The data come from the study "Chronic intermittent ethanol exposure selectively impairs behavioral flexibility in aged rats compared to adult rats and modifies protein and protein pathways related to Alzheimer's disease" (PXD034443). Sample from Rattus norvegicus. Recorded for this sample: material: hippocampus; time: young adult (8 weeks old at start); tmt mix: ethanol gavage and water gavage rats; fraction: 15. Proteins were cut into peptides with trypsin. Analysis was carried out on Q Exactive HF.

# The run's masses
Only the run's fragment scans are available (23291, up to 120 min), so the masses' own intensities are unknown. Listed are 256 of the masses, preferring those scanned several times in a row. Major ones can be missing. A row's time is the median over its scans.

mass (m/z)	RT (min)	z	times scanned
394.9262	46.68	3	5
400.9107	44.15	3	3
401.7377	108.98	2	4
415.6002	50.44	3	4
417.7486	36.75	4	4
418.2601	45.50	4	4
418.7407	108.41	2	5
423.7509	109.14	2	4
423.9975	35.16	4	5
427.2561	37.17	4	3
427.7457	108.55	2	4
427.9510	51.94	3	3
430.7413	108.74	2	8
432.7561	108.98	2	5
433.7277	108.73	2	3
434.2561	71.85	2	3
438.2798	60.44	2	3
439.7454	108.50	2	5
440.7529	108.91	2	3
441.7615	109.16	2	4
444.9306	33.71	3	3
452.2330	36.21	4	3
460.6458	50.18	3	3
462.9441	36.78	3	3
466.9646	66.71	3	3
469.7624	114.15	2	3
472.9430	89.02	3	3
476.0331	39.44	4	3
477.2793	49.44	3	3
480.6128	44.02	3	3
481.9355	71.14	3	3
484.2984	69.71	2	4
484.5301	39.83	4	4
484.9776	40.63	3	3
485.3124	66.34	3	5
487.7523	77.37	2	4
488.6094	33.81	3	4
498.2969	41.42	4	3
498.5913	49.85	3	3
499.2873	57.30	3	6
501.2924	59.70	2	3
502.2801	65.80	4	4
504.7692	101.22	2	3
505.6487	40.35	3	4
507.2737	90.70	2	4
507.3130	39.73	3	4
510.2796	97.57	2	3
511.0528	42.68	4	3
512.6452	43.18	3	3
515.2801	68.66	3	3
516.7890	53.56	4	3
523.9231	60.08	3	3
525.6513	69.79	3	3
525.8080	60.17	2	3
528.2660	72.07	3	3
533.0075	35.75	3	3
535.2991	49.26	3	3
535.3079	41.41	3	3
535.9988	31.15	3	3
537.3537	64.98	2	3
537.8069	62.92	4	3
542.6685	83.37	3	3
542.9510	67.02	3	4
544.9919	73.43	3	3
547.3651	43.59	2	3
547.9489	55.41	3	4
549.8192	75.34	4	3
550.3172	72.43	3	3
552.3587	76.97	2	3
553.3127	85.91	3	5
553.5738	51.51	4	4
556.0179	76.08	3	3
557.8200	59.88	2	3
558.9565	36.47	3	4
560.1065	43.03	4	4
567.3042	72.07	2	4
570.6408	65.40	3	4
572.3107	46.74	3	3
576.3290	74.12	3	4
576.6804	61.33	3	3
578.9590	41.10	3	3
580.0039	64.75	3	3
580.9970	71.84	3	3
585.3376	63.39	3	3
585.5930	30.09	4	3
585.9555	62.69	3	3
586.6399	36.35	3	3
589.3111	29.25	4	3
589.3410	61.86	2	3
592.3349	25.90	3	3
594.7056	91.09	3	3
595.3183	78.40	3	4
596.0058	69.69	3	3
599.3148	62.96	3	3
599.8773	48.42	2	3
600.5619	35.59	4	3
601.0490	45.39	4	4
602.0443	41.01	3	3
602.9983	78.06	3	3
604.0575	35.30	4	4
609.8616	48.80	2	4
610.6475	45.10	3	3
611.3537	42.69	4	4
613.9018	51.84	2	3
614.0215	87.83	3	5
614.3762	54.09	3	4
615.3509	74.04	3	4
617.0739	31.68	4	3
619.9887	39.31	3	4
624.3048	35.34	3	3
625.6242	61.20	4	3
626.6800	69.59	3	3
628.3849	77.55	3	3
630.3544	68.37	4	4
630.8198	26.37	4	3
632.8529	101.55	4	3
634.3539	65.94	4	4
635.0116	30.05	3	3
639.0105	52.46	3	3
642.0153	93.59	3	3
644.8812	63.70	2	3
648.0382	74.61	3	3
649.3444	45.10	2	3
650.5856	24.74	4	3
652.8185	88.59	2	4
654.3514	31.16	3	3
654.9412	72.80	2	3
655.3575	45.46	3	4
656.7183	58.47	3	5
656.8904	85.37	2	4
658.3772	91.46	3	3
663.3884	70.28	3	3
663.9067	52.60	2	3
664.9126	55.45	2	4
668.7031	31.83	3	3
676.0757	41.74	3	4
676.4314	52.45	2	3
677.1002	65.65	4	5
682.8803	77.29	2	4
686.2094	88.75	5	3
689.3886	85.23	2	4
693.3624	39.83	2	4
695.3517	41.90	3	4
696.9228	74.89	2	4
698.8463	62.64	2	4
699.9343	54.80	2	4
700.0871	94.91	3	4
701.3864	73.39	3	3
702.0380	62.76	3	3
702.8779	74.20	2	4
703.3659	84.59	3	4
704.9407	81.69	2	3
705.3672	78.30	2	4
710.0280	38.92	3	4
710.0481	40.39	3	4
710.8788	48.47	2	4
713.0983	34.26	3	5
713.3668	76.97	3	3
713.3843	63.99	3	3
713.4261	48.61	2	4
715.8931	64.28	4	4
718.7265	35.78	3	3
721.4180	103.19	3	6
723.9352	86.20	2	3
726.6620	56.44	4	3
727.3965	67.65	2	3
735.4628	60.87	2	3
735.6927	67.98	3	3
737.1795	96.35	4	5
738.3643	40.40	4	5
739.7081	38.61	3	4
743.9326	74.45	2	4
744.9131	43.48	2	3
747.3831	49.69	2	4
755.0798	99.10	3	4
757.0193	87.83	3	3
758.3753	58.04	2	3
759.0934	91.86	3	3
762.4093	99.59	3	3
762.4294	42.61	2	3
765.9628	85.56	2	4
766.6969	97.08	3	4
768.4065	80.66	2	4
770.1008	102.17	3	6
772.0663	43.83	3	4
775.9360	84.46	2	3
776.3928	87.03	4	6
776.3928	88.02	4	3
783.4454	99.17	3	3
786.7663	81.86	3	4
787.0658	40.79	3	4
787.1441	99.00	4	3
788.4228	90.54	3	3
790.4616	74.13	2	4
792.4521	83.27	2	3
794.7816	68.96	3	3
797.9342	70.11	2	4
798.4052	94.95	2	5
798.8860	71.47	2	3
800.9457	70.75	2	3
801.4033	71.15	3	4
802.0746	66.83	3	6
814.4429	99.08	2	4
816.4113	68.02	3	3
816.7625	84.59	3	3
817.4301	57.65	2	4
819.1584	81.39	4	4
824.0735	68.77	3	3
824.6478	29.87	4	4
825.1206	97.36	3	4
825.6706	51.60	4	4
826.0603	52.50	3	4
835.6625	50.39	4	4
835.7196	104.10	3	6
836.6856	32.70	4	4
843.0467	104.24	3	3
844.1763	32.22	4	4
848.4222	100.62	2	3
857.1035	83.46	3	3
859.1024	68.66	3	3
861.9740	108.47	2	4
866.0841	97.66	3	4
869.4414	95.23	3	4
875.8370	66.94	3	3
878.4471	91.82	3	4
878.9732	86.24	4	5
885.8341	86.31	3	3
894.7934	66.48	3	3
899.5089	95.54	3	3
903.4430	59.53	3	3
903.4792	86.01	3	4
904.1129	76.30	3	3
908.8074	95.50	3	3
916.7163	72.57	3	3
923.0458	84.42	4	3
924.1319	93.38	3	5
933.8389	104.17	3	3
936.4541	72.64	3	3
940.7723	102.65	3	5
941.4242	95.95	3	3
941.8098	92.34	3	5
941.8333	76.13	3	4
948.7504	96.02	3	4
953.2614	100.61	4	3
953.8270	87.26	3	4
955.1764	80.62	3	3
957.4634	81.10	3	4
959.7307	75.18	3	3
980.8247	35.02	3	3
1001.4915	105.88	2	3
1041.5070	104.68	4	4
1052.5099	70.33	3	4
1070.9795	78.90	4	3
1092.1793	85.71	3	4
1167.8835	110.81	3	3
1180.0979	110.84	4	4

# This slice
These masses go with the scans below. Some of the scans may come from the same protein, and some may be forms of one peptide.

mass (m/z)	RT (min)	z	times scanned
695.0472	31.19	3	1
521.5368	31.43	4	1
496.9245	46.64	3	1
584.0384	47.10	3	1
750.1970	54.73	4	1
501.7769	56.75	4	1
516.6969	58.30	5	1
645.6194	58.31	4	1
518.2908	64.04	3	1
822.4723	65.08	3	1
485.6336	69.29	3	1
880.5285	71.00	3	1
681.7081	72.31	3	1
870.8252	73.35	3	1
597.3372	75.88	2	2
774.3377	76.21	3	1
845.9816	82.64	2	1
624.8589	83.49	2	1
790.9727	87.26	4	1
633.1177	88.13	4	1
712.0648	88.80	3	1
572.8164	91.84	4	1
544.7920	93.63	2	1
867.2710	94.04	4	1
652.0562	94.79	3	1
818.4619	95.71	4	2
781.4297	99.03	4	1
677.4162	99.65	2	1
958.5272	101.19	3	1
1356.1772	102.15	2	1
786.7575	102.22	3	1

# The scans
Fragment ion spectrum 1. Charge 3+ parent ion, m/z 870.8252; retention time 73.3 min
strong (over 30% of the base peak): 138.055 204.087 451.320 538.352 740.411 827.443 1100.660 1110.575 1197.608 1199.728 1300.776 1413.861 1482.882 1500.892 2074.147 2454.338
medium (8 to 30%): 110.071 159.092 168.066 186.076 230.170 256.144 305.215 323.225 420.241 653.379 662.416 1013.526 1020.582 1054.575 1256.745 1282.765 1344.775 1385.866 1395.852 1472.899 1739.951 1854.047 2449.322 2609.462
Candidate: [TMTpro]-K[TMTpro]FTDVTLSPWSSDSK[TMTpro] (99%)
Peak assignments:
| m/z | ion |
|---|---|
| 451.320 | y(1) |
| 538.352 | y(2) |
| 653.379 | y(3) |
| 740.411 | y(4) |
| 827.443 | y(5) |
| 1013.526 | y(6) |
| 1110.575 | y(7) |
| 1197.608 | y(8) |
| 1100.660 | b(4) |
| 1199.728 | b(5) |
| 1300.776 | b(6) |
| 1413.861 | b(7) |
| 1500.892 | b(8) |
| 1282.765 | b(6)-H2O |
| 1395.852 | b(7)-H2O |
| 1482.882 | b(8)-H2O |
| 1385.866 | a(7) |
| 1472.899 | a(8) |
| 159.092 | immonium W |
| 305.215 | whole tag |

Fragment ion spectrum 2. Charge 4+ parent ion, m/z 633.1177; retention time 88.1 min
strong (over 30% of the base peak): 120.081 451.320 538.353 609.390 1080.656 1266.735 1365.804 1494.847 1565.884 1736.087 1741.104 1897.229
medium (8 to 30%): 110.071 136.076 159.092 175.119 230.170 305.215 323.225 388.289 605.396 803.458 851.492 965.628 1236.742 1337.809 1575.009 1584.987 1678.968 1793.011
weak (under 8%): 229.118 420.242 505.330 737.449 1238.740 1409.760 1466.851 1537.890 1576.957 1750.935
Candidate: [TMTpro]-DLK[TMTpro]DWVEALNQASK[TMTpro] (99%)
Peak assignments:
| m/z | ion |
|---|---|
| 451.320 | y(1) |
| 538.353 | y(2) |
| 609.390 | y(3) |
| 737.449 | y(4) |
| 851.492 | y(5) |
| 420.242 | b(1) |
| 965.628 | b(3) |
| 1080.656 | b(4) |
| 1266.735 | b(5) |
| 1365.804 | b(6) |
| 1494.847 | b(7) |
| 1565.884 | b(8) |
| 1678.968 | b(9) |
| 1793.011 | b(10) |
| 505.330 | a(2) |
| 1238.740 | a(5) |
| 1337.809 | a(6) |
| 1466.851 | a(7) |
| 1537.890 | a(8) |
| 229.118 | internal VE |
| 159.092 | immonium W |
| 305.215 | whole tag |

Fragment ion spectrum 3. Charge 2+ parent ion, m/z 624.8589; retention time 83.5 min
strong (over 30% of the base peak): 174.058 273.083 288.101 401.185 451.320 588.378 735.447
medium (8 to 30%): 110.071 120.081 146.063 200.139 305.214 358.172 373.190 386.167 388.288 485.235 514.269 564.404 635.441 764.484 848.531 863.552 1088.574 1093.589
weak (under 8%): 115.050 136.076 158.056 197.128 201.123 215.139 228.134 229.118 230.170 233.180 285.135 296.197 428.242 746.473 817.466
Candidate: [Acetyl]-MNLIFHK[TMTpro] (99%)
Peak assignments:
| m/z | ion |
|---|---|
| 451.320 | y(1) |
| 588.378 | y(2) |
| 735.447 | y(3) |
| 848.531 | y(4) |
| 174.058 | b(1) |
| 288.101 | b(2) |
| 401.185 | b(3) |
| 514.269 | b(4) |
| 146.063 | a(1) |
| 373.190 | a(3) |
| 200.139 | internal NL-CO |
| 228.134 | internal NL |
| 285.135 | internal FH |
| 110.071 | immonium H |
| 120.081 | immonium F |
| 305.214 | whole tag |

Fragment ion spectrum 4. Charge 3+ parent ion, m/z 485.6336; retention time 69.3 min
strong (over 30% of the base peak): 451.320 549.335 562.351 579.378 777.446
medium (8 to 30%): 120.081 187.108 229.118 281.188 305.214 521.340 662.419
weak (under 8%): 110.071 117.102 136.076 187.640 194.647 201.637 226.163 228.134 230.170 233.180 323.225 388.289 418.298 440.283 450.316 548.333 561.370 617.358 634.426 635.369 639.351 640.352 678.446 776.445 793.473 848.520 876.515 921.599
Candidate: [TMTpro]-PFLDVQK[TMTpro] (99%)
Peak assignments:
| m/z | ion |
|---|---|
| 451.320 | y(1) |
| 226.163 | y(1)++ |
| 579.378 | y(2) |
| 678.446 | y(3) |
| 793.473 | y(4) |
| 549.335 | b(2) |
| 662.419 | b(3) |
| 777.446 | b(4) |
| 876.515 | b(5) |
| 561.370 | y(2)-H2O |
| 562.351 | y(2)-NH3 |
| 776.445 | y(4)-NH3 |
| 521.340 | a(2) |
| 634.426 | a(3) |
| 848.520 | a(5) |
| 228.134 | internal VQ |
| 229.118 | internal LD |
| 120.081 | immonium F |
| 305.214 | whole tag |

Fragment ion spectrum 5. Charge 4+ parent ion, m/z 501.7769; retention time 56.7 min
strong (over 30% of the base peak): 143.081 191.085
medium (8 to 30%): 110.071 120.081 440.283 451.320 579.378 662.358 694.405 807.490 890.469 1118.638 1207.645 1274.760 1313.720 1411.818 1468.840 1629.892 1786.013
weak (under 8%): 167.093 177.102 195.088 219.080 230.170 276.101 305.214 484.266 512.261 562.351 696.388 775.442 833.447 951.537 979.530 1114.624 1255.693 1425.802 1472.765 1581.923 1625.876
Candidate: [TMTpro]-SMGFIGHYLDQK[TMTpro] (90%)
Peak assignments:
| m/z | ion |
|---|---|
| 451.320 | y(1) |
| 579.378 | y(2) |
| 694.405 | y(3) |
| 807.490 | y(4) |
| 562.351 | y(2)-NH3 |
| 110.071 | immonium H |
| 120.081 | immonium F |
| 305.214 | whole tag |

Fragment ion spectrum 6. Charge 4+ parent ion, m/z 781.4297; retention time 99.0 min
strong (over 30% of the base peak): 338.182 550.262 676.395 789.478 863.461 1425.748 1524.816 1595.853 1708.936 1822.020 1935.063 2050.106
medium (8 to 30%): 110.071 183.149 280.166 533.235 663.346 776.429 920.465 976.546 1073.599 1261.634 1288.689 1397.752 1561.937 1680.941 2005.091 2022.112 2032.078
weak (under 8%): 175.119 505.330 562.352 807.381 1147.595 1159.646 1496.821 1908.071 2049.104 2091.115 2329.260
Candidate: [TMTpro]-SIGNLPC[Carbamidomethyl]LEHVALLNNPLSIIPDYR (99%)
Peak assignments:
| m/z | ion |
|---|---|
| 175.119 | y(1) |
| 338.182 | y(2) |
| 550.262 | y(4) |
| 663.346 | y(5) |
| 776.429 | y(6) |
| 863.461 | y(7) |
| 976.546 | y(8) |
| 1073.599 | y(9) |
| 505.330 | b(2) |
| 562.352 | b(3) |
| 676.395 | b(4) |
| 789.478 | b(5) |
| 1159.646 | b(8) |
| 1288.689 | b(9) |
| 1425.748 | b(10) |
| 1524.816 | b(11) |
| 1595.853 | b(12) |
| 1708.936 | b(13) |
| 1822.020 | b(14) |
| 2050.106 | b(16) |
| 533.235 | y(4)-NH3 |
| 1397.752 | y(12)-NH3 |
| 1680.941 | y(15)-NH3 |
| 2329.260 | b(19)-H2O |
| 1496.821 | a(11) |
| 2022.112 | a(16) |
| 110.071 | immonium H |

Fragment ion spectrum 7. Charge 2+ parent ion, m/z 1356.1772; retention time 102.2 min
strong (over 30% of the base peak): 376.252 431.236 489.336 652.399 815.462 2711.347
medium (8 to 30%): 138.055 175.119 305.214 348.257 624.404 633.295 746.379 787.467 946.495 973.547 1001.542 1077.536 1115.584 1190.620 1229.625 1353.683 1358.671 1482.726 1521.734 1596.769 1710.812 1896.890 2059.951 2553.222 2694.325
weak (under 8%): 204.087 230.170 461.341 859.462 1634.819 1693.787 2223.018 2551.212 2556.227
Candidate: [TMTpro]-ALYYWNNEYIMSLISDNAAR (99%)
Peak assignments:
| m/z | ion |
|---|---|
| 175.119 | y(1) |
| 431.236 | y(4) |
| 633.295 | y(6) |
| 746.379 | y(7) |
| 859.462 | y(8) |
| 946.495 | y(9) |
| 1077.536 | y(10) |
| 1190.620 | y(11) |
| 1353.683 | y(12) |
| 1482.726 | y(13) |
| 1596.769 | y(14) |
| 1710.812 | y(15) |
| 1896.890 | y(16) |
| 2059.951 | y(17) |
| 2223.018 | y(18) |
| 376.252 | b(1) |
| 489.336 | b(2) |
| 652.399 | b(3) |
| 815.462 | b(4) |
| 1001.542 | b(5) |
| 1115.584 | b(6) |
| 1229.625 | b(7) |
| 1358.671 | b(8) |
| 1521.734 | b(9) |
| 1634.819 | b(10) |
| 1693.787 | y(15)-NH3 |
| 348.257 | a(1) |
| 461.341 | a(2) |
| 624.404 | a(3) |
| 787.467 | a(4) |
| 973.547 | a(5) |
| 2711.347 | precursor |
| 305.214 | whole tag |

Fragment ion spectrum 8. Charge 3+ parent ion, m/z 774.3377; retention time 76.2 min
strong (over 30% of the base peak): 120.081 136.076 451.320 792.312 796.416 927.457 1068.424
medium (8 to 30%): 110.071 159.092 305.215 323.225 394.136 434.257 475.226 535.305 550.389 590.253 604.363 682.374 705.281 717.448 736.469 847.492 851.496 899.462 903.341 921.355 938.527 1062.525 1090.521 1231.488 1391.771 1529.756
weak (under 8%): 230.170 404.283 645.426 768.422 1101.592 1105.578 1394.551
Candidate: [TMTpro]-ETFNMYYFESDDENGR (99%)
Peak assignments:
| m/z | ion |
|---|---|
| 475.226 | y(4) |
| 590.253 | y(5) |
| 705.281 | y(6) |
| 792.312 | y(7) |
| 921.355 | y(8) |
| 1068.424 | y(9) |
| 1231.488 | y(10) |
| 1394.551 | y(11) |
| 434.257 | b(1) |
| 535.305 | b(2) |
| 682.374 | b(3) |
| 796.416 | b(4) |
| 927.457 | b(5) |
| 1090.521 | b(6) |
| 903.341 | y(8)-H2O |
| 768.422 | a(4) |
| 899.462 | a(5) |
| 1062.525 | a(6) |
| 120.081 | immonium F |
| 136.076 | immonium Y |
| 305.215 | whole tag |

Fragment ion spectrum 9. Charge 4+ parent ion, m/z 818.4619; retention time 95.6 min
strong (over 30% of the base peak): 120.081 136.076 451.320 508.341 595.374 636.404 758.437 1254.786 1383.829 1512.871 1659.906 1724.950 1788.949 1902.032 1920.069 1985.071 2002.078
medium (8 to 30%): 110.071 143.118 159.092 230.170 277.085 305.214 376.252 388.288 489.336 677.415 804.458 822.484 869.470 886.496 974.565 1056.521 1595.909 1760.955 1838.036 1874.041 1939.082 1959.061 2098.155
Candidate: [TMTpro]-ALFWK[TMTpro]EEM[Oxidation]ELTLVGLQYSGK[TMTpro] (99%)
Peak assignments:
| m/z | ion |
|---|---|
| 451.320 | y(1) |
| 508.341 | y(2) |
| 595.374 | y(3) |
| 758.437 | y(4) |
| 886.496 | y(5) |
| 376.252 | b(1) |
| 489.336 | b(2) |
| 636.404 | b(3) |
| 822.484 | b(4) |
| 1254.786 | b(5) |
| 1383.829 | b(6) |
| 1512.871 | b(7) |
| 1659.906 | b(8) |
| 1788.949 | b(9) |
| 1902.032 | b(10) |
| 869.470 | y(5)-NH3 |
| 1595.909 | b(8)-CH4SO |
| 1724.950 | b(9)-CH4SO |
| 1838.036 | b(10)-CH4SO |
| 1939.082 | b(11)-CH4SO |
| 1985.071 | b(11)-H2O |
| 2098.155 | b(12)-H2O |
| 1760.955 | a(9) |
| 1874.041 | a(10) |
| 277.085 | internal EM[Oxidation] |
| 120.081 | immonium F |
| 136.076 | immonium Y |
| 159.092 | immonium W |
| 305.214 | whole tag |

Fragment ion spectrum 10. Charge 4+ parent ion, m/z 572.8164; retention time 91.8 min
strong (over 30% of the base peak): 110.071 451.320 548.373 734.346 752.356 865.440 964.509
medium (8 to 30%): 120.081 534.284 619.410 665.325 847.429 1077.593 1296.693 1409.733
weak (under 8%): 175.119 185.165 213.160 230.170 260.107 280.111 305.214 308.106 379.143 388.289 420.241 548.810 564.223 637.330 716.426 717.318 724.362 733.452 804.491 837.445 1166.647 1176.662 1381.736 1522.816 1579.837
Candidate: [TMTpro]-DNMSIVLVC[Carbamidomethyl]FANAPK[TMTpro] at M+1 (99%)
Peak assignments:
| m/z | ion |
|---|---|
| 451.320 | y(1) |
| 548.373 | y(2) |
| 619.410 | y(3) |
| 733.452 | y(4) |
| 804.491 | y(5) |
| 420.241 | b(1) |
| 534.284 | b(2) |
| 665.325 | b(3) |
| 752.356 | b(4) |
| 865.440 | b(5) |
| 964.509 | b(6) |
| 1077.593 | b(7) |
| 1176.662 | b(8) |
| 716.426 | y(4)-NH3 |
| 734.346 | b(4)-H2O |
| 847.429 | b(5)-H2O |
| 637.330 | a(3) |
| 724.362 | a(4) |
| 837.445 | a(5) |
| 185.165 | internal IV-CO |
| 213.160 | internal IV |
| 260.107 | internal VC[Carbamidomethyl] |
| 280.111 | internal C[Carbamidomethyl]F-CO |
| 308.106 | internal C[Carbamidomethyl]F |
| 379.143 | internal C[Carbamidomethyl]FA |
| 120.081 | immonium F |
| 305.214 | whole tag |

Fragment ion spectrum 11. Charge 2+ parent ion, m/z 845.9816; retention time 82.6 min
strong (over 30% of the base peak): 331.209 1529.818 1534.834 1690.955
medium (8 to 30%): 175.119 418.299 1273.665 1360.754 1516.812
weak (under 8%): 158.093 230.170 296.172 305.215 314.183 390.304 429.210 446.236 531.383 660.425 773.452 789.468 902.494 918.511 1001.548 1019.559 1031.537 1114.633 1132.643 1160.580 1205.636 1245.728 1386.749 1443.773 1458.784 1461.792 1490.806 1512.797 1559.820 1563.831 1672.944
Candidate: [TMTpro]-LLEEETLIDGVR (99%)
Peak assignments:
| m/z | ion |
|---|---|
| 175.119 | y(1) |
| 331.209 | y(3) |
| 446.236 | y(4) |
| 773.452 | y(7) |
| 902.494 | y(8) |
| 1031.537 | y(9) |
| 1160.580 | y(10) |
| 1273.665 | y(11) |
| 418.299 | b(1) |
| 531.383 | b(2) |
| 660.425 | b(3) |
| 789.468 | b(4) |
| 918.511 | b(5) |
| 1019.559 | b(6) |
| 1132.643 | b(7) |
| 1245.728 | b(8) |
| 1360.754 | b(9) |
| 158.093 | y(1)-NH3 |
| 314.183 | y(3)-NH3 |
| 429.210 | y(4)-NH3 |
| 1001.548 | b(6)-H2O |
| 1114.633 | b(7)-H2O |
| 390.304 | a(1) |
| 1690.955 | precursor |
| 305.215 | whole tag |

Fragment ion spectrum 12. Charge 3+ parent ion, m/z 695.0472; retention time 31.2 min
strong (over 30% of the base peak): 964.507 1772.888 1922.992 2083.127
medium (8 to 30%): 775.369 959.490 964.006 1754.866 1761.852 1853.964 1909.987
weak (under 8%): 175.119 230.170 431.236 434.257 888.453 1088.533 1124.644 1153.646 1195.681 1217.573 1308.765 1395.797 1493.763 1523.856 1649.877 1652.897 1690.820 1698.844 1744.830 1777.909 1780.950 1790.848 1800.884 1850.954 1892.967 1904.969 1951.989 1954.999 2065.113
Candidate: [TMTpro]-EK[TMTpro]EEALSQEQQR (99%)
Peak assignments:
| m/z | ion |
|---|---|
| 175.119 | y(1) |
| 431.236 | y(3) |
| 775.369 | y(6) |
| 888.453 | y(7) |
| 959.490 | y(8) |
| 1088.533 | y(9) |
| 1217.573 | y(10) |
| 1649.877 | y(11) |
| 434.257 | b(1) |
| 1124.644 | b(4) |
| 1195.681 | b(5) |
| 1308.765 | b(6) |
| 1395.797 | b(7) |
| 1523.856 | b(8) |
| 1652.897 | b(9) |
| 1780.950 | b(10) |
| 2083.127 | precursor |

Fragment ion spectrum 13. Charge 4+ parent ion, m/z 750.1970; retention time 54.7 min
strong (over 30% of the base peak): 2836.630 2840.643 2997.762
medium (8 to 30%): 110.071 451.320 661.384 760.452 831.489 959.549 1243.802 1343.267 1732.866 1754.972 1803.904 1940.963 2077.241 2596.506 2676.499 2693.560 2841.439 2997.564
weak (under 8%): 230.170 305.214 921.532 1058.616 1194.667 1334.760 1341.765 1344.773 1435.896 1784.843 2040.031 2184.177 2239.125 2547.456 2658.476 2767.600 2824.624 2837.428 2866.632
Candidate: [TMTpro]-PPLAQK[TMTpro]PSIAPRPDNQLDK[TMTpro] (55%) or anything else (45%)
Peak assignments:
| m/z | ion |
|---|---|
| 451.320 | y(1) |
| 921.532 | y(5) |
| 1754.972 | y(13) |
| 2596.506 | y(18) |
| 1243.802 | b(6) |
| 2077.241 | b(14) |
| 2547.456 | b(18) |
| 2997.762 | precursor |
| 305.214 | whole tag |

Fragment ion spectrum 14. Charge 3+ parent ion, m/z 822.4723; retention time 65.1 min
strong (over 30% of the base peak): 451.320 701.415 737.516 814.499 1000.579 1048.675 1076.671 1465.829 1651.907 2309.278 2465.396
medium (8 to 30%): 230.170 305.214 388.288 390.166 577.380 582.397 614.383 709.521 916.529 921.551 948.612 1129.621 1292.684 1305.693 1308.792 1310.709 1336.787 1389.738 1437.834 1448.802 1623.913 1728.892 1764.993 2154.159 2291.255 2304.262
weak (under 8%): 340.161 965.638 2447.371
Candidate: [TMTpro]-K[TMTpro]PNQPYEWISYK[TMTpro] (99%)
Peak assignments:
| m/z | ion |
|---|---|
| 451.320 | y(1) |
| 614.383 | y(2) |
| 701.415 | y(3) |
| 814.499 | y(4) |
| 1000.579 | y(5) |
| 1129.621 | y(6) |
| 1292.684 | y(7) |
| 1389.738 | y(8) |
| 1728.892 | y(11) |
| 737.516 | b(1) |
| 948.612 | b(3) |
| 1076.671 | b(4) |
| 1336.787 | b(6) |
| 1465.829 | b(7) |
| 1651.907 | b(8) |
| 1764.993 | b(9) |
| 1448.802 | b(7)-NH3 |
| 709.521 | a(1) |
| 1048.675 | a(4) |
| 1308.792 | a(6) |
| 1437.834 | a(7) |
| 1623.913 | a(8) |
| 2465.396 | precursor |
| 340.161 | internal PNQ |
| 390.166 | internal PYE |
| 305.214 | whole tag |

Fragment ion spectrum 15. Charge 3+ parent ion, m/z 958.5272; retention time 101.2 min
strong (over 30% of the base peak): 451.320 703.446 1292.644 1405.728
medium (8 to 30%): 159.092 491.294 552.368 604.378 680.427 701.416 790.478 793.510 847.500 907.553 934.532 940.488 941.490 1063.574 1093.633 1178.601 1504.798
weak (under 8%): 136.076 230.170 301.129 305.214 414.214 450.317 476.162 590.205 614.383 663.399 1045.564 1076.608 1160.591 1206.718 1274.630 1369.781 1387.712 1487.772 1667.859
Candidate: [TMTpro]-WIVSGSEDNLVYIWNLQTK[TMTpro] (99%)
Peak assignments:
| m/z | ion |
|---|---|
| 451.320 | y(1) |
| 552.368 | y(2) |
| 680.427 | y(3) |
| 793.510 | y(4) |
| 907.553 | y(5) |
| 1093.633 | y(6) |
| 1206.718 | y(7) |
| 1369.781 | y(8) |
| 491.294 | b(1) |
| 604.378 | b(2) |
| 703.446 | b(3) |
| 790.478 | b(4) |
| 847.500 | b(5) |
| 934.532 | b(6) |
| 1063.574 | b(7) |
| 1178.601 | b(8) |
| 1292.644 | b(9) |
| 1405.728 | b(10) |
| 1504.798 | b(11) |
| 1667.859 | b(12) |
| 663.399 | y(3)-NH3 |
| 1076.608 | y(6)-NH3 |
| 1045.564 | b(7)-H2O |
| 1160.591 | b(8)-H2O |
| 1274.630 | b(9)-H2O |
| 1387.712 | b(10)-H2O |
| 1487.772 | b(11)-NH3 |
| 301.129 | internal WN |
| 414.214 | internal IWN |
| 136.076 | immonium Y |
| 159.092 | immonium W |
| 305.214 | whole tag |

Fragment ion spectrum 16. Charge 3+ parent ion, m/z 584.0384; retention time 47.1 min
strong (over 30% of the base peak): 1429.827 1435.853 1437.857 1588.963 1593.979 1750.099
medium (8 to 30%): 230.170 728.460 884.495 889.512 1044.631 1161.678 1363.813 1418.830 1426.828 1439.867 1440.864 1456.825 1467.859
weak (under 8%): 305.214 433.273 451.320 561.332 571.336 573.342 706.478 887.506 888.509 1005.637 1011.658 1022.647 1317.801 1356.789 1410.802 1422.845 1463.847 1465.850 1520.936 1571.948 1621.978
Candidate: unknown

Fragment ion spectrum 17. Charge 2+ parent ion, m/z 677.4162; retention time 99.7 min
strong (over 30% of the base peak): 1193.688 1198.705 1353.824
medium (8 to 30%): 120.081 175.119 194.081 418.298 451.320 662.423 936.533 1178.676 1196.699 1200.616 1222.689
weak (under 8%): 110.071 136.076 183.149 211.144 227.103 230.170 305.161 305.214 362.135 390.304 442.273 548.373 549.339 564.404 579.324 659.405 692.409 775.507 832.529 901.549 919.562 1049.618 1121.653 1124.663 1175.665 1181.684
Candidate: [TMTpro]-LMLLGSIFR (99%)
Peak assignments:
| m/z | ion |
|---|---|
| 175.119 | y(1) |
| 579.324 | y(5) |
| 692.409 | y(6) |
| 936.533 | y(8) |
| 418.298 | b(1) |
| 549.339 | b(2) |
| 662.423 | b(3) |
| 775.507 | b(4) |
| 832.529 | b(5) |
| 919.562 | b(6) |
| 305.161 | y(2)-NH3 |
| 901.549 | b(6)-H2O |
| 390.304 | a(1) |
| 1353.824 | precursor |
| 120.081 | immonium F |
| 305.214 | whole tag |

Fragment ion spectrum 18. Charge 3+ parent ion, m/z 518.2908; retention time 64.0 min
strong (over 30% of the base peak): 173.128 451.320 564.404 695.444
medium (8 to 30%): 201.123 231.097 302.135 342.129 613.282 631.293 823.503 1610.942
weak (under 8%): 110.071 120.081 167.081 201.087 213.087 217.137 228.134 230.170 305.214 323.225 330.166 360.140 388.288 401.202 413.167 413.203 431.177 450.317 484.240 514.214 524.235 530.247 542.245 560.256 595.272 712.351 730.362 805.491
Candidate: TVETEAVQMLK[TMTpro] (99%)
Peak assignments:
| m/z | ion |
|---|---|
| 451.320 | y(1) |
| 564.404 | y(2) |
| 695.444 | y(3) |
| 823.503 | y(4) |
| 201.123 | b(2) |
| 330.166 | b(3) |
| 560.256 | b(5) |
| 631.293 | b(6) |
| 730.362 | b(7) |
| 805.491 | y(4)-H2O |
| 413.203 | b(4)-H2O |
| 542.245 | b(5)-H2O |
| 613.282 | b(6)-H2O |
| 712.351 | b(7)-H2O |
| 173.128 | a(2) |
| 201.087 | internal EA |
| 213.087 | internal ET-H2O |
| 228.134 | internal VQ |
| 231.097 | internal ET |
| 302.135 | internal TEA |
| 342.129 | internal ETE-H2O |
| 360.140 | internal ETE |
| 401.202 | internal TEAV |
| 431.177 | internal ETEA |
| 305.214 | whole tag |

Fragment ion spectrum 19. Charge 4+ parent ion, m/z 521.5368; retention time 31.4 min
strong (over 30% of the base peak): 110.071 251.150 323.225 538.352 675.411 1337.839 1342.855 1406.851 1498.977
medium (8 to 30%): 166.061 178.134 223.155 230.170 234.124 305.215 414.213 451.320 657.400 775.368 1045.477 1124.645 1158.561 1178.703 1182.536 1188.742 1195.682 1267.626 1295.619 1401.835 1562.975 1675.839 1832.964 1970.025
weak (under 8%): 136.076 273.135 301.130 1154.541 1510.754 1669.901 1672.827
The same neutral mass as scan 12, at another charge and at about the same time. Shared peaks include that scan's b(4), b(5) and y(6).
Candidate: [TMTpro]-EK[TMTpro]EEALSQEQQR (90%)
Peak assignments:
| m/z | ion |
|---|---|
| 775.368 | y(6) |
| 1124.645 | b(4) |
| 1195.682 | b(5) |
| 414.213 | y(3)-NH3 |
| 305.215 | whole tag |

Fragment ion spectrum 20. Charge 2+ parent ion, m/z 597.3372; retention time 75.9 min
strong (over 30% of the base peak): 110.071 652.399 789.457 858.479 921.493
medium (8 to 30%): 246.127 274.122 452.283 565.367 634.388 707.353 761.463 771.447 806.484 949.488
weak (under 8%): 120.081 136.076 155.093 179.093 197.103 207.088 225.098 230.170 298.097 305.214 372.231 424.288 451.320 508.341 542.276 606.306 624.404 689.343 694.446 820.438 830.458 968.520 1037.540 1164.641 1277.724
Candidate: [TMTpro]-FLSHC[Carbamidomethyl]LL (95%)
Peak assignments:
| m/z | ion |
|---|---|
| 542.276 | y(4) |
| 452.283 | b(1) |
| 565.367 | b(2) |
| 652.399 | b(3) |
| 789.457 | b(4) |
| 949.488 | b(5) |
| 634.388 | b(3)-H2O |
| 771.447 | b(4)-H2O |
| 424.288 | a(1) |
| 624.404 | a(3) |
| 761.463 | a(4) |
| 921.493 | a(5) |
| 197.103 | internal SH-CO |
| 207.088 | internal SH-H2O |
| 225.098 | internal SH |
| 246.127 | internal C[Carbamidomethyl]L-CO |
| 274.122 | internal C[Carbamidomethyl]L |
| 298.097 | internal HC[Carbamidomethyl] |
| 110.071 | immonium H |
| 120.081 | immonium F |
| 305.214 | whole tag |

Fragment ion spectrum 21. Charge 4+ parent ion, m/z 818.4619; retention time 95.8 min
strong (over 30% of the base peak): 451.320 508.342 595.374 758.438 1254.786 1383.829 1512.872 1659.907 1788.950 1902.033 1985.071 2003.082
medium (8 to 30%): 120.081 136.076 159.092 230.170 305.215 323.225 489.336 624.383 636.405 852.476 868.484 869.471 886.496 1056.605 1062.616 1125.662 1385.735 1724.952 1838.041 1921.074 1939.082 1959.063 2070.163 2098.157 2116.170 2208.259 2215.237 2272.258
Same precursor as scan 9 and at about the same time. The peaks in common include scan 9's b(8), b(9), b(10), y(1), y(2), y(3), y(4) and y(5).
Candidate: [TMTpro]-ALFWK[TMTpro]EEM[Oxidation]ELTLVGLQYSGK[TMTpro] (99%)
Peak assignments:
| m/z | ion |
|---|---|
| 451.320 | y(1) |
| 508.342 | y(2) |
| 595.374 | y(3) |
| 758.438 | y(4) |
| 886.496 | y(5) |
| 1056.605 | y(7) |
| 489.336 | b(2) |
| 636.405 | b(3) |
| 1254.786 | b(5) |
| 1383.829 | b(6) |
| 1512.872 | b(7) |
| 1659.907 | b(8) |
| 1788.950 | b(9) |
| 1902.033 | b(10) |
| 2003.082 | b(11) |
| 2116.170 | b(12) |
| 2215.237 | b(13) |
| 2272.258 | b(14) |
| 868.484 | y(5)-H2O |
| 869.471 | y(5)-NH3 |
| 1724.952 | b(9)-CH4SO |
| 1838.041 | b(10)-CH4SO |
| 1939.082 | b(11)-CH4SO |
| 1985.071 | b(11)-H2O |
| 2098.157 | b(12)-H2O |
| 2208.259 | b(14)-CH4SO |
| 120.081 | immonium F |
| 136.076 | immonium Y |
| 159.092 | immonium W |
| 305.215 | whole tag |

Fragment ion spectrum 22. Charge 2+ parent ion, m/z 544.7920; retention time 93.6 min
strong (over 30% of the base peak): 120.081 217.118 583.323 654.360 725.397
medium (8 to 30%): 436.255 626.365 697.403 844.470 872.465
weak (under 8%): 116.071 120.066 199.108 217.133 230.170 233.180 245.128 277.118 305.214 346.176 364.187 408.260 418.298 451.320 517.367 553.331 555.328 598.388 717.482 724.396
Candidate: [TMTpro]-MFAAFPT (99%)
Peak assignments:
| m/z | ion |
|---|---|
| 120.066 | y(1) |
| 217.118 | y(2) |
| 364.187 | y(3) |
| 436.255 | b(1) |
| 583.323 | b(2) |
| 654.360 | b(3) |
| 725.397 | b(4) |
| 872.465 | b(5) |
| 199.108 | y(2)-H2O |
| 346.176 | y(3)-H2O |
| 408.260 | a(1) |
| 555.328 | a(2) |
| 626.365 | a(3) |
| 697.403 | a(4) |
| 844.470 | a(5) |
| 217.133 | internal FP-CO |
| 245.128 | internal FP |
| 120.081 | immonium F |
| 305.214 | whole tag |

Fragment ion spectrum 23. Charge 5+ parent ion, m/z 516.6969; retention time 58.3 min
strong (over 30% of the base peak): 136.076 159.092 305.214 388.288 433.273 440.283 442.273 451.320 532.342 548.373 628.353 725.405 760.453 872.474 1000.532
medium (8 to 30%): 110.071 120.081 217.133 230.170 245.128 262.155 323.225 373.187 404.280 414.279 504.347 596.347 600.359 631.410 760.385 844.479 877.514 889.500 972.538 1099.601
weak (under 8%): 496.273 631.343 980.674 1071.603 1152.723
Candidate: [TMTpro]-HWPFQVVNDGDK[TMTpro]PK[TMTpro] (99%)
Peak assignments:
| m/z | ion |
|---|---|
| 451.320 | y(1) |
| 548.373 | y(2) |
| 980.674 | y(3) |
| 1152.723 | y(5) |
| 442.273 | b(1) |
| 628.353 | b(2) |
| 725.405 | b(3) |
| 872.474 | b(4) |
| 1000.532 | b(5) |
| 1099.601 | b(6) |
| 414.279 | a(1) |
| 600.359 | a(2) |
| 844.479 | a(4) |
| 972.538 | a(5) |
| 1071.603 | a(6) |
| 217.133 | internal PF-CO |
| 245.128 | internal PF |
| 373.187 | internal PFQ |
| 110.071 | immonium H |
| 120.081 | immonium F |
| 159.092 | immonium W |
| 305.214 | whole tag |

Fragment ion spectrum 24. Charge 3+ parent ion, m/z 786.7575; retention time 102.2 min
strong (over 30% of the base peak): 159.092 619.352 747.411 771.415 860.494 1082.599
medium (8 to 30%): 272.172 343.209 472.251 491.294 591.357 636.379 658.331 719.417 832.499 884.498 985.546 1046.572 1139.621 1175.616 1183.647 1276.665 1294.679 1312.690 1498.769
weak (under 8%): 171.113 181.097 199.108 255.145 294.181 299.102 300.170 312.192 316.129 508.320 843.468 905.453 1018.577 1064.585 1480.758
Candidate: [TMTpro]-WQQLWETPTILWEAPR (99%)
Peak assignments:
| m/z | ion |
|---|---|
| 272.172 | y(2) |
| 343.209 | y(3) |
| 472.251 | y(4) |
| 658.331 | y(5) |
| 771.415 | y(6) |
| 884.498 | y(7) |
| 985.546 | y(8) |
| 1082.599 | y(9) |
| 1183.647 | y(10) |
| 1312.690 | y(11) |
| 1498.769 | y(12) |
| 491.294 | b(1) |
| 619.352 | b(2) |
| 747.411 | b(3) |
| 860.494 | b(4) |
| 1046.572 | b(5) |
| 1175.616 | b(6) |
| 1276.665 | b(7) |
| 255.145 | y(2)-NH3 |
| 1064.585 | y(9)-H2O |
| 1294.679 | y(11)-H2O |
| 1480.758 | y(12)-H2O |
| 843.468 | b(4)-NH3 |
| 591.357 | a(2) |
| 719.417 | a(3) |
| 832.499 | a(4) |
| 1018.577 | a(5) |
| 171.113 | internal TP-CO |
| 181.097 | internal TP-H2O |
| 199.108 | internal TP |
| 294.181 | internal PTI-H2O |
| 300.170 | internal LW |
| 312.192 | internal PTI |
| 316.129 | internal WE |
| 159.092 | immonium W |

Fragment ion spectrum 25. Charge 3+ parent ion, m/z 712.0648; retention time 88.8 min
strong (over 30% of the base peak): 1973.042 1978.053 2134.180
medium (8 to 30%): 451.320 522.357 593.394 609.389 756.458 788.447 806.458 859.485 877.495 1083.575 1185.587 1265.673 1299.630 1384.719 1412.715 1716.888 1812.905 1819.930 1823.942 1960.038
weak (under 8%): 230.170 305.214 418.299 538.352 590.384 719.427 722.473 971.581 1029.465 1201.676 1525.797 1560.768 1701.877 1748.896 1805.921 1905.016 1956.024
Candidate: [TMTpro]-IGNTGGMLDNILASK[TMTpro] with a sodium ion in place of a proton (+21.982 Da); the site is not settled (90%)
Peak assignments:
| m/z | ion |
|---|---|
| 451.320 | y(1) |
| 538.352 | y(2) |
| 609.389 | y(3) |
| 722.473 | y(4) |
| 1716.888 | y(14) |
| 418.299 | b(1) |
| 1185.587 | b(9) |
| 1299.630 | b(10) |
| 1412.715 | b(11) |
| 1525.797 | b(12) |
| 1384.719 | a(11) |
| 2134.180 | precursor |
| 305.214 | whole tag |

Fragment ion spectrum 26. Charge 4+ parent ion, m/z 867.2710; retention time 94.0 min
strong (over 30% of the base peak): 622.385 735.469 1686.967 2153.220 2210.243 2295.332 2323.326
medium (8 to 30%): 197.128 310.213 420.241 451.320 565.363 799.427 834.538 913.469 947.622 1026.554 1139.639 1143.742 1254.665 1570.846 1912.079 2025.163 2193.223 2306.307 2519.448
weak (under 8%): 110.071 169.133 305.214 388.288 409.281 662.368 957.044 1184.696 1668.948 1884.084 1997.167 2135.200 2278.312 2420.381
Candidate: [TMTpro]-N[Deamidated]ELHNLLDK[TMTpro]PQLQGIPVLVLGNK[TMTpro] (99%)
Peak assignments:
| m/z | ion |
|---|---|
| 451.320 | y(1) |
| 565.363 | y(2) |
| 622.385 | y(3) |
| 735.469 | y(4) |
| 834.538 | y(5) |
| 947.622 | y(6) |
| 1143.742 | y(8) |
| 420.241 | b(1) |
| 662.368 | b(3) |
| 799.427 | b(4) |
| 913.469 | b(5) |
| 1026.554 | b(6) |
| 1139.639 | b(7) |
| 1254.665 | b(8) |
| 1686.967 | b(9) |
| 1912.079 | b(11) |
| 2025.163 | b(12) |
| 2153.220 | b(13) |
| 2210.243 | b(14) |
| 2323.326 | b(15) |
| 2420.381 | b(16) |
| 2519.448 | b(17) |
| 1668.948 | b(9)-H2O |
| 2135.200 | b(13)-H2O |
| 2193.223 | b(14)-NH3 |
| 2306.307 | b(15)-NH3 |
| 1884.084 | a(11) |
| 1997.167 | a(12) |
| 2295.332 | a(15) |
| 169.133 | internal PV-CO |
| 197.128 | internal PV |
| 310.213 | internal IPV |
| 409.281 | internal PVLV |
| 110.071 | immonium H |
| 305.214 | whole tag |

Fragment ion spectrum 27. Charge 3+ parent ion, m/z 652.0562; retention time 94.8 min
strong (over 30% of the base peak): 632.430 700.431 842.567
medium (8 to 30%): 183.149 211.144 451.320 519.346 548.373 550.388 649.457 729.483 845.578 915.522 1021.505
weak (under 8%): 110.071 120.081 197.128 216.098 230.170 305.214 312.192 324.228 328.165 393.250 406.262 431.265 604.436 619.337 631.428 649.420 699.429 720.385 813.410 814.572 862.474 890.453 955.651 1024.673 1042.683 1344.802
Candidate: no peptide assigned

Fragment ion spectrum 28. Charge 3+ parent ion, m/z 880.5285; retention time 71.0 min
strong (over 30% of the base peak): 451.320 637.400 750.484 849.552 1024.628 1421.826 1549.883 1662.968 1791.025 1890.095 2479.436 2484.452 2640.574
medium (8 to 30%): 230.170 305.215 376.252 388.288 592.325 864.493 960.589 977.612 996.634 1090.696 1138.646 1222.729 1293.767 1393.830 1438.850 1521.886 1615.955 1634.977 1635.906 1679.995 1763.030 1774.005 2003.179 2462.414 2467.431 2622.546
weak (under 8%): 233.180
Candidate: [TMTpro]-ASEK[TMTpro]PTAQQLQVLWK[TMTpro] (99%)
Peak assignments:
| m/z | ion |
|---|---|
| 451.320 | y(1) |
| 637.400 | y(2) |
| 750.484 | y(3) |
| 849.552 | y(4) |
| 977.612 | y(5) |
| 1090.696 | y(6) |
| 1615.955 | y(11) |
| 376.252 | b(1) |
| 592.325 | b(3) |
| 1024.628 | b(4) |
| 1222.729 | b(6) |
| 1293.767 | b(7) |
| 1421.826 | b(8) |
| 1549.883 | b(9) |
| 1662.968 | b(10) |
| 1791.025 | b(11) |
| 1890.095 | b(12) |
| 2003.179 | b(13) |
| 960.589 | y(5)-NH3 |
| 1774.005 | b(11)-NH3 |
| 996.634 | a(4) |
| 1393.830 | a(8) |
| 1521.886 | a(9) |
| 1634.977 | a(10) |
| 1763.030 | a(11) |
| 305.215 | whole tag |

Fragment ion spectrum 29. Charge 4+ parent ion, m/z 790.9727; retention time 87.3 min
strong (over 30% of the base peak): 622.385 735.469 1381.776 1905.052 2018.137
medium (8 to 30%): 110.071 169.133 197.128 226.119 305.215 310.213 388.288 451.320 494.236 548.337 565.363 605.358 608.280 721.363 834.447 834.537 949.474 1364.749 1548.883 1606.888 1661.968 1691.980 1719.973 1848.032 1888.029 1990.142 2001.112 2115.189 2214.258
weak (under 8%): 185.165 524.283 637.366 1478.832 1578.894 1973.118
Against scan 26, the neutral mass is about 305.19 Da lighter. Shared peaks include that scan's y(1), y(2), y(3), y(4) and y(5). Moved by the same mass: that scan's b(4) to 494.236, b(5) to 608.280, b(6) to 721.363, b(7) to 834.447, b(8) to 949.474.
Candidate: NELHNLLDK[TMTpro]PQLQGIPVLVLGNK[TMTpro] (99%)
Peak assignments:
| m/z | ion |
|---|---|
| 451.320 | y(1) |
| 565.363 | y(2) |
| 622.385 | y(3) |
| 735.469 | y(4) |
| 834.537 | y(5) |
| 494.236 | b(4) |
| 608.280 | b(5) |
| 721.363 | b(6) |
| 834.447 | b(7) |
| 949.474 | b(8) |
| 1381.776 | b(9) |
| 1478.832 | b(10) |
| 1606.888 | b(11) |
| 1719.973 | b(12) |
| 1848.032 | b(13) |
| 1905.052 | b(14) |
| 2018.137 | b(15) |
| 2115.189 | b(16) |
| 2214.258 | b(17) |
| 548.337 | y(2)-NH3 |
| 605.358 | y(3)-NH3 |
| 1364.749 | b(9)-NH3 |
| 1888.029 | b(14)-NH3 |
| 2001.112 | b(15)-NH3 |
| 1578.894 | a(11) |
| 1691.980 | a(12) |
| 1990.142 | a(15) |
| 169.133 | internal PV-CO |
| 197.128 | internal PV |
| 226.119 | internal PQ |
| 310.213 | internal IPV |
| 524.283 | internal PQLQG |
| 637.366 | internal PQLQGI |
| 110.071 | immonium H |
| 305.215 | whole tag |

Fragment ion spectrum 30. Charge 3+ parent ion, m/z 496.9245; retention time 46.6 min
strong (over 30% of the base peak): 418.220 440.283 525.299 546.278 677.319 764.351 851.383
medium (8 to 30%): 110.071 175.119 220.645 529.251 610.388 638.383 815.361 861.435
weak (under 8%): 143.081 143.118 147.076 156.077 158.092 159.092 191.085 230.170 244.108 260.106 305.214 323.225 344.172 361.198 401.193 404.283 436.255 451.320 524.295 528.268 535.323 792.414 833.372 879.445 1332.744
Candidate: [TMTpro]-YGLSSMQGWR (99%)
Peak assignments:
| m/z | ion |
|---|---|
| 175.119 | y(1) |
| 361.198 | y(2) |
| 418.220 | y(3) |
| 546.278 | y(4) |
| 677.319 | y(5) |
| 764.351 | y(6) |
| 851.383 | y(7) |
| 525.299 | b(2) |
| 638.383 | b(3) |
| 158.092 | y(1)-NH3 |
| 344.172 | y(2)-NH3 |
| 401.193 | y(3)-NH3 |
| 528.268 | y(4)-H2O |
| 529.251 | y(4)-NH3 |
| 833.372 | y(7)-H2O |
| 440.283 | a(1) |
| 610.388 | a(3) |
| 244.108 | internal GW |
| 260.106 | internal MQ |
| 159.092 | immonium W |
| 305.214 | whole tag |

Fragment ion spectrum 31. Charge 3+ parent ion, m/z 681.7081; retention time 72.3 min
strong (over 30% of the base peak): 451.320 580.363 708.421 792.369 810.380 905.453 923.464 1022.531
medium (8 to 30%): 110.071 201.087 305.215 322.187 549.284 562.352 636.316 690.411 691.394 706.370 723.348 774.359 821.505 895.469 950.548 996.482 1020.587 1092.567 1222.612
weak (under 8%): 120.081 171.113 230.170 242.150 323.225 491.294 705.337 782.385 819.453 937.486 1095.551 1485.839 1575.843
Candidate: [TMTpro]-EDSSSLVAELQEK[TMTpro] (99%)
Peak assignments:
| m/z | ion |
|---|---|
| 451.320 | y(1) |
| 580.363 | y(2) |
| 708.421 | y(3) |
| 821.505 | y(4) |
| 950.548 | y(5) |
| 549.284 | b(2) |
| 636.316 | b(3) |
| 723.348 | b(4) |
| 810.380 | b(5) |
| 923.464 | b(6) |
| 1022.531 | b(7) |
| 1222.612 | b(9) |
| 562.352 | y(2)-H2O |
| 690.411 | y(3)-H2O |
| 691.394 | y(3)-NH3 |
| 705.337 | b(4)-H2O |
| 792.369 | b(5)-H2O |
| 905.453 | b(6)-H2O |
| 782.385 | a(5) |
| 895.469 | a(6) |
| 171.113 | internal VA |
| 201.087 | internal AE |
| 242.150 | internal LQ |
| 305.215 | whole tag |

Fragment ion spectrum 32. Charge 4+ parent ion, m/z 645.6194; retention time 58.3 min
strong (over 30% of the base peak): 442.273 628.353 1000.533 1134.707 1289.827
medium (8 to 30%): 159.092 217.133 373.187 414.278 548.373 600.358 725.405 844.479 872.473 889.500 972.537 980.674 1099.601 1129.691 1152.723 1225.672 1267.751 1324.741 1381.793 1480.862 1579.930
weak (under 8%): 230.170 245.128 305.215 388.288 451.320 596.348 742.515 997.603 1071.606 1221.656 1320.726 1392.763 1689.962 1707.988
Same neutral mass as scan 23, at another charge and at about the same time. Recurring here: scan 23's b(3), b(4), b(5), b(6), y(1), y(2), y(3) and y(5).
Candidate: [TMTpro]-HWPFQVVNDGDK[TMTpro]PK[TMTpro] (99%)
Peak assignments:
| m/z | ion |
|---|---|
| 451.320 | y(1) |
| 548.373 | y(2) |
| 980.674 | y(3) |
| 1152.723 | y(5) |
| 1267.751 | y(6) |
| 1381.793 | y(7) |
| 1480.862 | y(8) |
| 1579.930 | y(9) |
| 1707.988 | y(10) |
| 442.273 | b(1) |
| 628.353 | b(2) |
| 725.405 | b(3) |
| 872.473 | b(4) |
| 1000.533 | b(5) |
| 1099.601 | b(6) |
| 1134.707 | y(5)-H2O |
| 414.278 | a(1) |
| 600.358 | a(2) |
| 844.479 | a(4) |
| 972.537 | a(5) |
| 1071.606 | a(6) |
| 217.133 | internal PF-CO |
| 245.128 | internal PF |
| 373.187 | internal PFQ |
| 159.092 | immonium W |
| 305.215 | whole tag |

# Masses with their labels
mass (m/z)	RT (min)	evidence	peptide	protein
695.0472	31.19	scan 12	[TMTpro]-EK[TMTpro]EEALSQEQQR	Hip1r
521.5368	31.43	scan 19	[TMTpro]-EK[TMTpro]EEALSQEQQR	Hip1r
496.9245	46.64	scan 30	[TMTpro]-YGLSSMQGWR	Ppm1b (or a close relative)
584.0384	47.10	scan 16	unassigned	-
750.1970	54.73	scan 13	[TMTpro]-PPLAQK[TMTpro]PSIAPRPDNQLDK[TMTpro] (uncertain)	Hip1r, if the peptide is right
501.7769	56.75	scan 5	[TMTpro]-SMGFIGHYLDQK[TMTpro]	Acly
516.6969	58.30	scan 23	[TMTpro]-HWPFQVVNDGDK[TMTpro]PK[TMTpro]	Hspa1b
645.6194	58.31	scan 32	[TMTpro]-HWPFQVVNDGDK[TMTpro]PK[TMTpro]	Hspa1b
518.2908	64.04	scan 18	TVETEAVQMLK[TMTpro]	Ppp2r5d
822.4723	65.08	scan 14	[TMTpro]-K[TMTpro]PNQPYEWISYK[TMTpro]	Acsl1
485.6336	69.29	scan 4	[TMTpro]-PFLDVQK[TMTpro]	NADH dehydrogenase [ubiquinone] iron-sulfur protein 5 (A6IS32)
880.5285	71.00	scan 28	[TMTpro]-ASEK[TMTpro]PTAQQLQVLWK[TMTpro]	Plaa
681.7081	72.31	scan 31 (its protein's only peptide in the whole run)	[TMTpro]-EDSSSLVAELQEK[TMTpro]	Rb1cc1 (rests on one peptide)
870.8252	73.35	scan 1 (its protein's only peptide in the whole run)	[TMTpro]-K[TMTpro]FTDVTLSPWSSDSK[TMTpro]	Gramd1a (rests on one peptide)
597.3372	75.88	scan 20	[TMTpro]-FLSHC[Carbamidomethyl]LL	Hba1 (or a close relative)
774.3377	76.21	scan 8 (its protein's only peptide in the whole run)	[TMTpro]-ETFNMYYFESDDENGR	Epha5 (rests on one peptide)
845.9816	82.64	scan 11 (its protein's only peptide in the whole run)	[TMTpro]-LLEEETLIDGVR	Cyp46a1 (rests on one peptide)
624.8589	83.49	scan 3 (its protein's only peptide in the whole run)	[Acetyl]-MNLIFHK[TMTpro]	Dlgap1 (or a close relative) (rests on one peptide)
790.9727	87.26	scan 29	NELHNLLDK[TMTpro]PQLQGIPVLVLGNK[TMTpro]	Arl8a
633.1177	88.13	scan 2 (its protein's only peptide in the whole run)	[TMTpro]-DLK[TMTpro]DWVEALNQASK[TMTpro]	Plekha2 (rests on one peptide)
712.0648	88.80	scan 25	[TMTpro]-IGNTGGMLDNILASK[TMTpro] plus a sodium ion in place of a proton (+21.982 Da), site not determined	Acly
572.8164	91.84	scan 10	[TMTpro]-DNMSIVLVC[Carbamidomethyl]FANAPK[TMTpro] at M+1	Ppm1b
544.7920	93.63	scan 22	[TMTpro]-MFAAFPT	Hba1 (or a close relative)
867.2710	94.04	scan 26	[TMTpro]-N[Deamidated]ELHNLLDK[TMTpro]PQLQGIPVLVLGNK[TMTpro]	Arl8a
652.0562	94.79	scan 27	unassigned	-
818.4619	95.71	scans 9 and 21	[TMTpro]-ALFWK[TMTpro]EEM[Oxidation]ELTLVGLQYSGK[TMTpro]	Arl8a
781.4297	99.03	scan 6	[TMTpro]-SIGNLPC[Carbamidomethyl]LEHVALLNNPLSIIPDYR	Nisch
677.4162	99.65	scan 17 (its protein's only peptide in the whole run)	[TMTpro]-LMLLGSIFR	Dhx57 (rests on one peptide)
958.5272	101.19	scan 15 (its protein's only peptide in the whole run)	[TMTpro]-WIVSGSEDNLVYIWNLQTK[TMTpro]	Wdr5 (rests on one peptide)
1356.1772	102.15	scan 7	[TMTpro]-ALYYWNNEYIMSLISDNAAR	Ppp2r5d
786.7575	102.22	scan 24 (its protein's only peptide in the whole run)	[TMTpro]-WQQLWETPTILWEAPR	Lmf2 (rests on one peptide)

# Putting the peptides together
- Scans 5 and 25: 2 peptides of ATP-citrate synthase (Acly, P16638). These scans cover residues 635-649 and 1065-1076 of its 1100 residues.
- Scans 7 and 18: 2 peptides of Serine/threonine-protein phosphatase 2A 56 kDa regulatory subunit (Ppp2r5d, A0A8I6A6K6). These scans cover residues 491-510 and 619-629 of its 671 residues.
- Scans 9, 21, 26 and 29: 2 peptides of Similar to ADP-ribosylation factor-like 10B (Predicted) (Arl8a, A6ICE2). These scans cover residues 14-33 and 109-131 of its 186 residues.
- Scans 10 and 30: 2 peptides of Protein phosphatase 1B (Ppm1b, P35815). These scans cover residues 24-33 and 286-300 of its 390 residues. 1 of the peptides could also come from a close relative.
- Scans 20 and 22: 2 peptides of Hemoglobin subunit alpha-1/2 (Hba1, P01946). These scans cover residues 33-39 and 101-107 of its 142 residues.